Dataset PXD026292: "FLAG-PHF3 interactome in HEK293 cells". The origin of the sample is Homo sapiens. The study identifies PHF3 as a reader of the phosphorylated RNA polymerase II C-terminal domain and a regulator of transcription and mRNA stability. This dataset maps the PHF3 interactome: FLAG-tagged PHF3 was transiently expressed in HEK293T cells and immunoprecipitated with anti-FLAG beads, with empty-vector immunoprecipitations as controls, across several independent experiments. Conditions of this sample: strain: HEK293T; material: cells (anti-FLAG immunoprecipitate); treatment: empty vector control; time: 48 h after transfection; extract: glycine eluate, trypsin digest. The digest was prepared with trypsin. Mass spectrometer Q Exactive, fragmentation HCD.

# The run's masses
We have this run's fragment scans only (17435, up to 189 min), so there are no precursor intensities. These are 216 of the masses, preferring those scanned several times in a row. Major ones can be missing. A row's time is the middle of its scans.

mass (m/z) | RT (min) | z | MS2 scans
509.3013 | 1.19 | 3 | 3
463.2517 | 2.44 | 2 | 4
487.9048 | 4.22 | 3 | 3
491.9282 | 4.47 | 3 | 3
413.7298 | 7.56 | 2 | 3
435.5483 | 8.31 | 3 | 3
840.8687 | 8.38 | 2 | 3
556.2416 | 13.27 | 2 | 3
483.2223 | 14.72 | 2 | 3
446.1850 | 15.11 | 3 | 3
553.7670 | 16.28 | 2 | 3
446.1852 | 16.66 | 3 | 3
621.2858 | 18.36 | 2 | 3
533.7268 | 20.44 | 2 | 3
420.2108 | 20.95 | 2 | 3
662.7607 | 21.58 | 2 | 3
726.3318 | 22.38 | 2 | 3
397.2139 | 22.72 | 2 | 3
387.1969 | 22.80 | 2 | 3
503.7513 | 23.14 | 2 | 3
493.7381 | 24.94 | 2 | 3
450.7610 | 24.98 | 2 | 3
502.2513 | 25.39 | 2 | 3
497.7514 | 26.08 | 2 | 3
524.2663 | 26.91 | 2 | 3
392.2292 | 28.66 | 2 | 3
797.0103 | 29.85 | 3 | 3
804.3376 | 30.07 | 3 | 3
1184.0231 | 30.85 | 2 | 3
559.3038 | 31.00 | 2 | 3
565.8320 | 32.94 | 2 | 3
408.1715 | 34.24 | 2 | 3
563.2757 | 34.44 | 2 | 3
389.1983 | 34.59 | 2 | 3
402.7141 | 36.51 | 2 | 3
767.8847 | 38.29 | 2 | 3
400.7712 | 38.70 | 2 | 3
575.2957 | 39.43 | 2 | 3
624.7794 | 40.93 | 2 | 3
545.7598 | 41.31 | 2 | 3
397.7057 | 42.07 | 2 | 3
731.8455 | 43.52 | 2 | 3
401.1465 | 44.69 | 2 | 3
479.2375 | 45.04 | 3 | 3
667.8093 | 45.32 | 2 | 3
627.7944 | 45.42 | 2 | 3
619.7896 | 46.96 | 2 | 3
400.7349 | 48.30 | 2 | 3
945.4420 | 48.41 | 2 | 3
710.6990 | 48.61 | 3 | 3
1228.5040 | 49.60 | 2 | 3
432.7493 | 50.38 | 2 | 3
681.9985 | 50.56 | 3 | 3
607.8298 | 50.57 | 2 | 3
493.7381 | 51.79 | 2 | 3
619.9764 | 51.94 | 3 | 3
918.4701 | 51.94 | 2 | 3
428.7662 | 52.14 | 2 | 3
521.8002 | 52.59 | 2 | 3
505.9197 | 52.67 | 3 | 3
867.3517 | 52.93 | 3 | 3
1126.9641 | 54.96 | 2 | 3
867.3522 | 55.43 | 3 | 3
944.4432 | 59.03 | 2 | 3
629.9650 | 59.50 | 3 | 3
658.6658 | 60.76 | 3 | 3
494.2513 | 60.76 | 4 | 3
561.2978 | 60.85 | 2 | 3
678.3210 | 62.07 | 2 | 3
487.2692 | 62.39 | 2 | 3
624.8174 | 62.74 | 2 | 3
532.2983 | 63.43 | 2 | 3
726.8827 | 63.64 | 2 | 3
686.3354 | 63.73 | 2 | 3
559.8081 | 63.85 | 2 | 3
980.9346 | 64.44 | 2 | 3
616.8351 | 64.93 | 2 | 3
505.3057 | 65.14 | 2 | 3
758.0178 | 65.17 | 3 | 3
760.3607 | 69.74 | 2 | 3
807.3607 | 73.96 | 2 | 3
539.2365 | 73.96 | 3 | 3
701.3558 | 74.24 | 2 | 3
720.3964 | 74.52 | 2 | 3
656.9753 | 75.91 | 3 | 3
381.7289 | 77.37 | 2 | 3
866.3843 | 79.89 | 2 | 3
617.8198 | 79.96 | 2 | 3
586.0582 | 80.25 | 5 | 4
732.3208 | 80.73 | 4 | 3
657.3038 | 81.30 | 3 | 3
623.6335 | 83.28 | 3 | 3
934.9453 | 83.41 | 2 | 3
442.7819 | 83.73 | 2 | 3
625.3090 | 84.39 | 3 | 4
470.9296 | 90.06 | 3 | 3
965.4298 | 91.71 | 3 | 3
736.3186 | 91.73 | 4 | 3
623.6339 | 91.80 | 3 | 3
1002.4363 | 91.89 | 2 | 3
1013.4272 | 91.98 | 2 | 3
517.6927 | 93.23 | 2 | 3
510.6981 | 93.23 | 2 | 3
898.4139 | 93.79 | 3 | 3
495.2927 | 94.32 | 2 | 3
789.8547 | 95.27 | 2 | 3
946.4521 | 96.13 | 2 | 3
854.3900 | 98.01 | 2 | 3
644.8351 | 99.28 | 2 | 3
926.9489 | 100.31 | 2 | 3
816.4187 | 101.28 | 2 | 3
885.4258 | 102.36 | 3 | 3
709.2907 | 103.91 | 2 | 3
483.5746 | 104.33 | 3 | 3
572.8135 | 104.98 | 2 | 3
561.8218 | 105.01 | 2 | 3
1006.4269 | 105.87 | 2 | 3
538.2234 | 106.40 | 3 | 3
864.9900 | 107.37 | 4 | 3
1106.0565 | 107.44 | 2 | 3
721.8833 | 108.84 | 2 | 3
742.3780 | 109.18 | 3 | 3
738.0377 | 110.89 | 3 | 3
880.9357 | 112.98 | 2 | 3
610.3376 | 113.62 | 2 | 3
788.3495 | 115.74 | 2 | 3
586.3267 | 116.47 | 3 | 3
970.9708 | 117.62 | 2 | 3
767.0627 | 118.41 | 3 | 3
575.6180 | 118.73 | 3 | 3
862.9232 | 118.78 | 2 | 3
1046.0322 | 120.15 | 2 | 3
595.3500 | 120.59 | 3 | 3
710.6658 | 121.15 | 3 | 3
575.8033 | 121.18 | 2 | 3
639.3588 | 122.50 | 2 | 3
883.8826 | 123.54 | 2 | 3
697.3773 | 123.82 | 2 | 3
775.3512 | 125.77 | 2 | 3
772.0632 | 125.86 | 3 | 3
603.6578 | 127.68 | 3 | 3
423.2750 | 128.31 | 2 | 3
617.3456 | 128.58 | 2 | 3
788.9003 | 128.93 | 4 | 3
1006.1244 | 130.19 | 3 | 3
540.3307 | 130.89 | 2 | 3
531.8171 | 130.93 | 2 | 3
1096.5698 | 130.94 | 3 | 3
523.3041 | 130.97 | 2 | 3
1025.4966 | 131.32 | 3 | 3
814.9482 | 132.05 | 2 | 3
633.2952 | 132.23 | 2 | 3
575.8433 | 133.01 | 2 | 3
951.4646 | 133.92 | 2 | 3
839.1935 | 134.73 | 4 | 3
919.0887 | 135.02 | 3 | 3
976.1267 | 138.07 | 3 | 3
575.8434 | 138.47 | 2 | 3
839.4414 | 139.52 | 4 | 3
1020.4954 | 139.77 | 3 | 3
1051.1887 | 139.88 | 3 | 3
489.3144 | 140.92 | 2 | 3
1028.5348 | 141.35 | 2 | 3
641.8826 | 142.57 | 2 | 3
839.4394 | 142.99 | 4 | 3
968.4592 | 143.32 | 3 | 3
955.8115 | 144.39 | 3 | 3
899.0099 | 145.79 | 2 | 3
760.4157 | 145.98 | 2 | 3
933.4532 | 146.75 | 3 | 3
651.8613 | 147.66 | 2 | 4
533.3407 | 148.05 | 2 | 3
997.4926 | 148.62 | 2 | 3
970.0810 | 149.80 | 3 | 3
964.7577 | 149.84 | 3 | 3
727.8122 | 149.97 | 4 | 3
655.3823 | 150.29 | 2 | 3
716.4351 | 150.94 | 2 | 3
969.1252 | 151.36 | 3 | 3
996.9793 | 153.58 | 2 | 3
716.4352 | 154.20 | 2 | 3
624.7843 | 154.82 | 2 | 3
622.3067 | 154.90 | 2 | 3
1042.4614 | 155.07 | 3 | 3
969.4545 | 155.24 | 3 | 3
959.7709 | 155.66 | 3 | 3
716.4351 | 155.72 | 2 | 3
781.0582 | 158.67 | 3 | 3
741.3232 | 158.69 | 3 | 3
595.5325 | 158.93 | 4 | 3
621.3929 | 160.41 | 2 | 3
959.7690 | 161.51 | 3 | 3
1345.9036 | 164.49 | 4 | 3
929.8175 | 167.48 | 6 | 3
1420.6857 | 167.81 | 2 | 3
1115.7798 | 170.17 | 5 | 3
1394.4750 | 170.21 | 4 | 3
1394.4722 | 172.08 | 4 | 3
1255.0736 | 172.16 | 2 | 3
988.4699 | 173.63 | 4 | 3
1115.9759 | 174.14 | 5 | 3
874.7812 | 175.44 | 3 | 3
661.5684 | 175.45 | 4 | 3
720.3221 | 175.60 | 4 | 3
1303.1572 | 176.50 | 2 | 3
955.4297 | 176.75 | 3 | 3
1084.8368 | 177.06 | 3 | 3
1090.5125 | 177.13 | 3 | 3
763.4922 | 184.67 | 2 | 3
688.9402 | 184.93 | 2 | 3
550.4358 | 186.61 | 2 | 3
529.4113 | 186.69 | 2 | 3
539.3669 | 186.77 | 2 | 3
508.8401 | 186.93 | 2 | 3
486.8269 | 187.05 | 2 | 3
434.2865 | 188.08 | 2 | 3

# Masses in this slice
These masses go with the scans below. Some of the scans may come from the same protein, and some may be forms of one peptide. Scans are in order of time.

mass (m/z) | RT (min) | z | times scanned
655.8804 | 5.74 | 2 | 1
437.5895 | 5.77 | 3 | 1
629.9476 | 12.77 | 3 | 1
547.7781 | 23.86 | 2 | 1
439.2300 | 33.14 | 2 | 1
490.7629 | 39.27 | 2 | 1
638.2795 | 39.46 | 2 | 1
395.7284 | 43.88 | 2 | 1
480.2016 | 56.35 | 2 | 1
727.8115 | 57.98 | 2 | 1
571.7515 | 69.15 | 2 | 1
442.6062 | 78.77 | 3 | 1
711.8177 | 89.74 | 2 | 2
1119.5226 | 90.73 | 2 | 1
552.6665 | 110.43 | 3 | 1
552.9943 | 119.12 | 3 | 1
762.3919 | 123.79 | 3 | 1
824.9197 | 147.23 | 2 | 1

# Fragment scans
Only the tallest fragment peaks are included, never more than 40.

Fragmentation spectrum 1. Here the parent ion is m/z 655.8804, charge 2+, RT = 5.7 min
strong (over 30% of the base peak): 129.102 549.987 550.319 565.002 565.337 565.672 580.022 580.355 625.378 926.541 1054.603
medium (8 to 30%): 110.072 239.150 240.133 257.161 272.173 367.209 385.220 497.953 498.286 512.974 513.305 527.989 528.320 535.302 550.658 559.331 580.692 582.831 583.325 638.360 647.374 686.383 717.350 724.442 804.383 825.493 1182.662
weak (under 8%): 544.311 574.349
Best candidate: KQQTTVPQKPR (99%)
Assignments: 272.17 = y2, 528.32 = y4, 625.38 = y5, 724.44 = y6, 825.49 = y7, 926.54 = y8, 1054.60 = y9, 1182.66 = y10, 257.16 = b2, 385.22 = b3, 686.38 = b6, 582.83 = y10-H2O++, 583.33 = y10-NH3++, 239.15 = b2-H2O, 240.13 = b2-NH3, 367.21 = b3-H2O, 647.37 = prec-NH3++

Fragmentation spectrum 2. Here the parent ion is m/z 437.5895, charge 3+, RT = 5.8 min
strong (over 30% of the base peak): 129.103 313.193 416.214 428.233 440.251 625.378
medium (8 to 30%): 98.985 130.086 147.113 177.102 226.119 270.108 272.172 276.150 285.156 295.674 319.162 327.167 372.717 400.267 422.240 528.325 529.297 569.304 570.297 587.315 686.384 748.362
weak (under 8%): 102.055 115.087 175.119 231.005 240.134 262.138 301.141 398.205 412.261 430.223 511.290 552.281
The same neutral mass as scan 1, in a different charge state and at about the same time. Shared peaks include scan 1's b6, y2, y4 and y5.
Best candidate: KQQTTVPQKPR (99%)
Assignments: 175.12 = y1, 272.17 = y2, 400.27 = y3, 528.33 = y4, 625.38 = y5, 313.19 = y5++, 587.32 = b5, 686.38 = b6, 240.13 = b2-NH3, 569.30 = b5-H2O, 285.16 = b5-H2O++

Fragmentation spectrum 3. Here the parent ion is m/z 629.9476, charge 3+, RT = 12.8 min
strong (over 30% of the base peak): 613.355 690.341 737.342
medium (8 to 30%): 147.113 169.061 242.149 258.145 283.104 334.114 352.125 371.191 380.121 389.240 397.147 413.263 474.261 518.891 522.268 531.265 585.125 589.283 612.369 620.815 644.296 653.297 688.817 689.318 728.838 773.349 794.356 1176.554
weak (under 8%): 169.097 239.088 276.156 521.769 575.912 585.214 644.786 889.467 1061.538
Best candidate: no confident match

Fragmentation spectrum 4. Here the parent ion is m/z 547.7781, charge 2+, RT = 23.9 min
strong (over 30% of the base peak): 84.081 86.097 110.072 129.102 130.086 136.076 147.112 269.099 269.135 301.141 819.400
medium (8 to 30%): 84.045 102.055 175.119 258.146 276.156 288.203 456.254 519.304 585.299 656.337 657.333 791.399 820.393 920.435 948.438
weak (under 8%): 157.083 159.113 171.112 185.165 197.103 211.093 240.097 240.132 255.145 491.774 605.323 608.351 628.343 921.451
Best candidate: GRLEEAYEK (99%)
Assignments: 147.11 = y1, 276.16 = y2, 456.25 = b4, 585.30 = b5, 656.34 = b6, 819.40 = b7, 948.44 = b8, 129.10 = y1-H2O, 130.09 = y1-NH3, 258.15 = y2-H2O, 197.10 = b2-NH3, 628.34 = a6, 84.05 = imm E-H2O, 84.08 = imm K-NH3, 86.10 = imm L/I, 102.06 = imm E, 136.08 = imm Y

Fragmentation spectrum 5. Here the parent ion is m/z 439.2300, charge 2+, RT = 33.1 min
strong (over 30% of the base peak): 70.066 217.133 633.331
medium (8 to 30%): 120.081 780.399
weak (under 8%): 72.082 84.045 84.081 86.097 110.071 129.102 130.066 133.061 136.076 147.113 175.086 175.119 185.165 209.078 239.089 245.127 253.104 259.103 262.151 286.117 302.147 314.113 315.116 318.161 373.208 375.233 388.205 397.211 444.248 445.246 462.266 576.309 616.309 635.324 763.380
Best candidate: PFGNSISR (99%)
Assignments: 175.12 = y1, 262.15 = y2, 375.23 = y3, 462.27 = y4, 576.31 = y5, 633.33 = y6, 780.40 = y7, 245.13 = b2, 302.15 = b3, 616.31 = b6, 763.38 = y7-NH3, 217.13 = a2, 259.10 = int. GNS, 70.07 = imm P, 86.10 = imm L/I, 120.08 = imm F

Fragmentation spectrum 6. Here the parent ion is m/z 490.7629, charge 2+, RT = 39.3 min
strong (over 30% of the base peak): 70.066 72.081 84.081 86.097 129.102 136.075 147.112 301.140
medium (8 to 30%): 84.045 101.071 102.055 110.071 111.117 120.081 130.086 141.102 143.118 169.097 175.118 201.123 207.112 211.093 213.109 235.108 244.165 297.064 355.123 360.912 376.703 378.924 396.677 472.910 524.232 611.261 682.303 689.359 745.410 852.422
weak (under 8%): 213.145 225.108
Best candidate: KYGVAWEK (90%)
Assignments: 147.11 = y1, 689.36 = y6, 852.42 = y7, 129.10 = y1-H2O, 130.09 = y1-NH3, 72.08 = imm V, 84.05 = imm E-H2O, 84.08 = imm K-NH3, 102.06 = imm E, 136.08 = imm Y

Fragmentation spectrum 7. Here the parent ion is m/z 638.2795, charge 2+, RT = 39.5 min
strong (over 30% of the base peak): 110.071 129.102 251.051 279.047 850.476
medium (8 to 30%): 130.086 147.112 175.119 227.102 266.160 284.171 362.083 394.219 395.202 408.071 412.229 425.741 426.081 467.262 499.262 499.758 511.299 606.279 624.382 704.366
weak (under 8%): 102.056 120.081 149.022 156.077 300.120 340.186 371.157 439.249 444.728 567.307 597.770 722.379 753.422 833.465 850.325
Best candidate: C[Methylthio]EM[Oxidation]PELVQHK (99%)
Assignments: 147.11 = y1, 284.17 = y2, 412.23 = y3, 511.30 = y4, 624.38 = y5, 753.42 = y6, 850.48 = y7, 425.74 = y7++, 499.26 = y8++, 279.05 = b2, 426.08 = b3, 129.10 = y1-H2O, 130.09 = y1-NH3, 266.16 = y2-H2O, 394.22 = y3-H2O, 395.20 = y3-NH3, 467.26 = y8-CH4SO++, 362.08 = b3-CH4SO, 408.07 = b3-H2O, 251.05 = a2, 606.28 = prec-CH4SO++, 227.10 = int. PE, 340.19 = int. PEL, 704.37 = int. PELVQH, 102.06 = imm E, 110.07 = imm H

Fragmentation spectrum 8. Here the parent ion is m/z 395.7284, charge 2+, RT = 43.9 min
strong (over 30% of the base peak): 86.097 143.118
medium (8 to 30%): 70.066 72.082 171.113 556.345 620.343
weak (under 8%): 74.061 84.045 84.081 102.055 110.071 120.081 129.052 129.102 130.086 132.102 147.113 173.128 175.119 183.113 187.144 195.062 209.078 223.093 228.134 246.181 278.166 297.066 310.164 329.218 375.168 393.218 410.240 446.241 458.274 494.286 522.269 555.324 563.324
Best candidate: GLGGIM[Oxidation]VK (99%)
Assignments: 147.11 = y1, 246.18 = y2, 393.22 = y3, 563.32 = y5, 620.34 = y6, 171.11 = b2, 228.13 = b3, 129.10 = y1-H2O, 130.09 = y1-NH3, 329.22 = y3-CH4SO, 556.35 = y6-CH4SO, 143.12 = a2, 375.17 = int. GGIM[Oxidation], 72.08 = imm V, 84.08 = imm K-NH3, 86.10 = imm L/I

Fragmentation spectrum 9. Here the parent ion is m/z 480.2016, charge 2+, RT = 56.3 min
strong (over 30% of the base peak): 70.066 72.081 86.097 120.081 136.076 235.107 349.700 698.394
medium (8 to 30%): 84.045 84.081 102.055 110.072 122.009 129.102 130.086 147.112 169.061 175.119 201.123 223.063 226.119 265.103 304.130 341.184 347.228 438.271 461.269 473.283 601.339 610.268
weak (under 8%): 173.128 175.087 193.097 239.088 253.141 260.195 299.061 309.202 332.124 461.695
Best candidate: EGYC[Methylthio]NSLK (99%)
Assignments: 147.11 = y1, 260.20 = y2, 347.23 = y3, 461.27 = y4, 610.27 = y5, 129.10 = y1-H2O, 130.09 = y1-NH3, 169.06 = b2-H2O, 332.12 = b3-H2O, 102.06 = a1, 84.05 = imm E-H2O, 84.08 = imm K-NH3, 86.10 = imm L/I, 136.08 = imm Y

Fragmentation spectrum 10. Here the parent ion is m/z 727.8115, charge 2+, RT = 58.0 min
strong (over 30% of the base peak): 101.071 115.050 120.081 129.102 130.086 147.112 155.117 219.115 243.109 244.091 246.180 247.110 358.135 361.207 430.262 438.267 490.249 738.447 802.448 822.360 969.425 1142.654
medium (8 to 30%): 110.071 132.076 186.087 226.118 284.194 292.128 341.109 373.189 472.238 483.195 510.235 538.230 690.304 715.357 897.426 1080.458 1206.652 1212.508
Best candidate: GGQDQFNW[Dioxidation]EDVK (90%)
Assignments: 147.11 = y1, 246.18 = y2, 361.21 = y3, 490.25 = y4, 822.36 = y6, 969.43 = y7, 1212.51 = y9, 115.05 = b2, 243.11 = b3, 358.14 = b4, 129.10 = y1-H2O, 130.09 = y1-NH3, 472.24 = y4-H2O, 690.30 = y5-H2O, 1080.46 = y8-NH3, 341.11 = b4-NH3, 186.09 = int. GQ, 244.09 = int. QD, 101.07 = imm Q, 120.08 = imm F

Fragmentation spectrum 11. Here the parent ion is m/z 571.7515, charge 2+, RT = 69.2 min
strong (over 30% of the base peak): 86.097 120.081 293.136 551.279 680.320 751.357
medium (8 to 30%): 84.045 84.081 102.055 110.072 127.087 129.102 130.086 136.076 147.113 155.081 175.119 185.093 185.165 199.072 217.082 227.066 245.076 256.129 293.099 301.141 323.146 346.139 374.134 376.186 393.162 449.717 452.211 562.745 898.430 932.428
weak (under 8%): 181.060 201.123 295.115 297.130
Best candidate: EDFAEVC[Methylthio]KR (99%)
Assignments: 175.12 = y1, 452.21 = y3, 551.28 = y4, 680.32 = y5, 751.36 = y6, 376.19 = y6++, 898.43 = y7, 449.72 = y7++, 245.08 = b2, 227.07 = b2-H2O, 374.13 = b3-H2O, 102.06 = a1, 217.08 = a2, 562.75 = prec-H2O++, 84.05 = imm E-H2O, 84.08 = imm K-NH3, 120.08 = imm F

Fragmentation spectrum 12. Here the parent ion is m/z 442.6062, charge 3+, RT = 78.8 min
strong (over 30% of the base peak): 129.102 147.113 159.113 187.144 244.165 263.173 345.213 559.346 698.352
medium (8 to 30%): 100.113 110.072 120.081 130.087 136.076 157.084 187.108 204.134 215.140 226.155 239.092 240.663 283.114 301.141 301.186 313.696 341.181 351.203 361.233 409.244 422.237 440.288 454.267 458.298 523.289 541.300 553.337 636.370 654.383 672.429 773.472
Best candidate: PKDVLTITLTPK (99%)
Assignments: 147.11 = y1, 244.17 = y2, 345.21 = y3, 458.30 = y4, 559.35 = y5, 672.43 = y6, 773.47 = y7, 226.16 = b2, 341.18 = b3, 553.34 = b5, 654.38 = b6, 129.10 = y1-H2O, 130.09 = y1-NH3, 440.29 = y4-H2O, 422.24 = b4-H2O, 636.37 = b6-H2O, 187.14 = int. LT-CO, 215.14 = int. LT

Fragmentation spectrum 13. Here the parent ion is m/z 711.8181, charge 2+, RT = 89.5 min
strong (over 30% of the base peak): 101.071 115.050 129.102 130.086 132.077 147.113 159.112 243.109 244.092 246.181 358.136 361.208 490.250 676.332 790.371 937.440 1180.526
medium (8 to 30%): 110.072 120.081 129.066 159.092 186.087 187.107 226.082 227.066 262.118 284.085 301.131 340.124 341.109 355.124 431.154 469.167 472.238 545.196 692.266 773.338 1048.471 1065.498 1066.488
Against scan 10, the neutral mass is about 31.99 Da lighter. The peaks in common include that scan's b2, b3, b4, y1, y2, y3 and y4. Shifted by that mass: that scan's y6 to 790.37, y7 to 937.44, y9 to 1180.53.
Best candidate: GGQDQFNWEDVK (99%)
Assignments: 147.11 = y1, 246.18 = y2, 361.21 = y3, 490.25 = y4, 676.33 = y5, 790.37 = y6, 937.44 = y7, 1065.50 = y8, 1180.53 = y9, 115.05 = b2, 243.11 = b3, 358.14 = b4, 129.10 = y1-H2O, 130.09 = y1-NH3, 472.24 = y4-H2O, 773.34 = y6-NH3, 1048.47 = y8-NH3, 226.08 = b3-NH3, 340.12 = b4-H2O, 341.11 = b4-NH3, 469.17 = b5-NH3, 186.09 = int. GQ, 244.09 = int. QD, 262.12 = int. FN, 301.13 = int. NW, 431.15 = int. WED, 545.20 = int. NWED, 101.07 = imm Q, 120.08 = imm F, 159.09 = imm W

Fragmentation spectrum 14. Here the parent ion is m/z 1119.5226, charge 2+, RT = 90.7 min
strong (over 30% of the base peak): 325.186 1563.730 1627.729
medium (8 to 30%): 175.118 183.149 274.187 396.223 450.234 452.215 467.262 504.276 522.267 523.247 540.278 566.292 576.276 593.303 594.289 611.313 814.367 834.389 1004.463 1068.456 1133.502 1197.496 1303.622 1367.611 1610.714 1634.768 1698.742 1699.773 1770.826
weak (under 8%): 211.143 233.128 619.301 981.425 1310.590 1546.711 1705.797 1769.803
Best candidate: GSPLNAAPYGIESM[Oxidation]SQDTEVR (99%)
Assignments: 175.12 = y1, 274.19 = y2, 504.28 = y4, 619.30 = y5, 834.39 = y7, 981.43 = y8, 1068.46 = y9, 1197.50 = y10, 1310.59 = y11, 1367.61 = y12, 1627.73 = y14, 814.37 = y14++, 1698.74 = y15, 1769.80 = y16, 540.28 = b6, 611.31 = b7, 1004.46 = y9-CH4SO, 1133.50 = y10-CH4SO, 1563.73 = y14-CH4SO, 1610.71 = y14-NH3, 1634.77 = y15-CH4SO, 1705.80 = y16-CH4SO, 452.22 = b5-NH3, 522.27 = b6-H2O, 523.25 = b6-NH3, 593.30 = b7-H2O, 594.29 = b7-NH3, 183.15 = int. PL-CO, 211.14 = int. PL, 325.19 = int. PLN, 396.22 = int. PLNA, 467.26 = int. PLNAA

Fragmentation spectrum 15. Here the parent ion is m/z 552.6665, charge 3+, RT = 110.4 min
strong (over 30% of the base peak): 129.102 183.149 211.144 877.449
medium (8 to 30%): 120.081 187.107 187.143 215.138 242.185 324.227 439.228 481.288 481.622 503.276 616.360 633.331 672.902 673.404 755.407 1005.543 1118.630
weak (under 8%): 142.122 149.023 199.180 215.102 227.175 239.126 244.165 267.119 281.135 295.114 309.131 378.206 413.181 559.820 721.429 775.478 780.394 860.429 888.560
Best candidate: LTPLILKPFGNSISR (99%)
Assignments: 633.33 = y6, 780.39 = y7, 877.45 = y8, 439.23 = y8++, 1005.54 = y9, 503.28 = y9++, 1118.63 = y10, 559.82 = y10++, 616.36 = y11++, 672.90 = y12++, 721.43 = y13++, 481.29 = y13+++, 215.14 = b2, 860.43 = y8-NH3, 187.14 = a2, 183.15 = int. PL-CO, 199.18 = int. LI-CO, 211.14 = int. PL, 227.18 = int. LI, 242.19 = int. LK, 324.23 = int. PLI, 120.08 = imm F, 481.62 = y13+++ M+1, 673.40 = y12++ M+1

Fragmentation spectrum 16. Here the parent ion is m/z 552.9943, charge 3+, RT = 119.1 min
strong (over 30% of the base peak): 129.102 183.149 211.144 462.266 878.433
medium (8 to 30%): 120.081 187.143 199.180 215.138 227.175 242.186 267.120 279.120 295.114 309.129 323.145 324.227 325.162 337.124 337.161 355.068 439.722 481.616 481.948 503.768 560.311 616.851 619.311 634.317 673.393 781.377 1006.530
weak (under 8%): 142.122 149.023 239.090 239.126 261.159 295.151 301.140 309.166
Relative to scan 15, this peptide measures about 0.98 Da heavier. The peaks in common include scan 15's b2. Shifted by that mass, divided by the ion's charge: that scan's y6 to 634.32, y7 to 781.38, y8 to 878.43, y8++ to 439.72, y9 to 1006.53.
Best candidate: LTPLILKPFGN[Deamidated]SISR (98%)
Assignments: 462.27 = y4, 634.32 = y6, 781.38 = y7, 878.43 = y8, 439.72 = y8++, 1006.53 = y9, 503.77 = y9++, 560.31 = y10++, 616.85 = y11++, 673.39 = y12++, 481.62 = y13+++, 215.14 = b2, 187.14 = a2, 183.15 = int. PL-CO, 199.18 = int. LI-CO, 211.14 = int. PL, 227.18 = int. LI, 242.19 = int. LK, 324.23 = int. PLI, 120.08 = imm F, 481.95 = y13+++ M+1

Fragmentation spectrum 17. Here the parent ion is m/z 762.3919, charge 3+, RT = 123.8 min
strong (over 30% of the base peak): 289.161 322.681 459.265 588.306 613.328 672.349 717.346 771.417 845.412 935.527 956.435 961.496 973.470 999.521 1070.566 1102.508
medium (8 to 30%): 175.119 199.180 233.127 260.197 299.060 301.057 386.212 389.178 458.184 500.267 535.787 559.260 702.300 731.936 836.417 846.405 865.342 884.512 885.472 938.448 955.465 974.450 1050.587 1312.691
Best candidate: RTPM[Oxidation]GIVLDALEQQEEGINR (99%)
Assignments: 175.12 = y1, 289.16 = y2, 459.27 = y4, 588.31 = y5, 717.35 = y6, 845.41 = y7, 973.47 = y8, 1102.51 = y9, 559.26 = b5, 672.35 = b6, 771.42 = b7, 386.21 = b7++, 999.52 = b9, 500.27 = b9++, 1070.57 = b10, 535.79 = b10++, 1312.69 = b12, 955.47 = y8-H2O, 956.44 = y8-NH3, 935.53 = b9-CH4SO

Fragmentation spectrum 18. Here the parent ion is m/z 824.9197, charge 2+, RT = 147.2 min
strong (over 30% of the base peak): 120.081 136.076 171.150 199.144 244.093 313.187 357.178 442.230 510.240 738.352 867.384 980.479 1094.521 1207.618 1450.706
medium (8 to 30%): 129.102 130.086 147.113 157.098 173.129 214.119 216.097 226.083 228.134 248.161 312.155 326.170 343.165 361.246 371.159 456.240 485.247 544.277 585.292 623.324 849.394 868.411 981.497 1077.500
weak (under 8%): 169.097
Best candidate: VVNEINIEDLC[Methylthio]LTK (99%)
Assignments: 147.11 = y1, 248.16 = y2, 361.25 = y3, 510.24 = y4, 623.32 = y5, 738.35 = y6, 980.48 = y8, 1094.52 = y9, 199.14 = b2, 313.19 = b3, 442.23 = b4, 129.10 = y1-H2O, 130.09 = y1-NH3, 1077.50 = y9-NH3, 171.15 = a2, 214.12 = int. VN, 216.10 = int. NE-CO, 226.08 = int. NE-H2O, 228.13 = int. IN, 244.09 = int. NE, 357.18 = int. NEI

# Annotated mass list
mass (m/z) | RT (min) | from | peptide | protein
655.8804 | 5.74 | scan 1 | KQQTTVPQKPR | POLDIP3
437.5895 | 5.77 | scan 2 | KQQTTVPQKPR | POLDIP3
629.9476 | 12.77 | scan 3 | unknown | -
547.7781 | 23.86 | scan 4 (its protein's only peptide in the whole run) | GRLEEAYEK | EXOC4 (rests on one peptide)
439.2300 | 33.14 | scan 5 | PFGNSISR | LBR
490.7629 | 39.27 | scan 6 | KYGVAWEK | LBR
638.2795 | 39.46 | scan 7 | C[Methylthio]EM[Oxidation]PELVQHK | CKAP5
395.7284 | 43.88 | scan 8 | GLGGIM[Oxidation]VK | MTA2
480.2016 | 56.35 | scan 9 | EGYC[Methylthio]NSLK | COA5
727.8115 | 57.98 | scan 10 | GGQDQFNW[Dioxidation]EDVK | MMTAG2
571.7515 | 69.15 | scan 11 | EDFAEVC[Methylthio]KR | MMTAG2
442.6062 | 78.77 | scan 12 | PKDVLTITLTPK | -
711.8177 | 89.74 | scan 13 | GGQDQFNWEDVK | MMTAG2
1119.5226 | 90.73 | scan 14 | GSPLNAAPYGIESM[Oxidation]SQDTEVR | PTPN1
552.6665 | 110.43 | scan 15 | LTPLILKPFGNSISR | LBR
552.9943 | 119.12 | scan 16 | LTPLILKPFGN[Deamidated]SISR | LBR
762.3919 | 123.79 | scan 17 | RTPM[Oxidation]GIVLDALEQQEEGINR | ARL6IP5
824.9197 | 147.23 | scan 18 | VVNEINIEDLC[Methylthio]LTK | CISD2

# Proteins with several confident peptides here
- Scans 5, 6, 15 and 16: 3 peptides of Delta(14)-sterol reductase LBR (LBR, Q14739). These scans cover residues 117-131 and 594-601 of its 615 residues.
- Scans 10, 11 and 13: 2 peptides of Multiple myeloma tumor-associated protein 2 (MMTAG2, Q9BU76). These scans cover residues 11-22 and 97-105 of its 263 residues.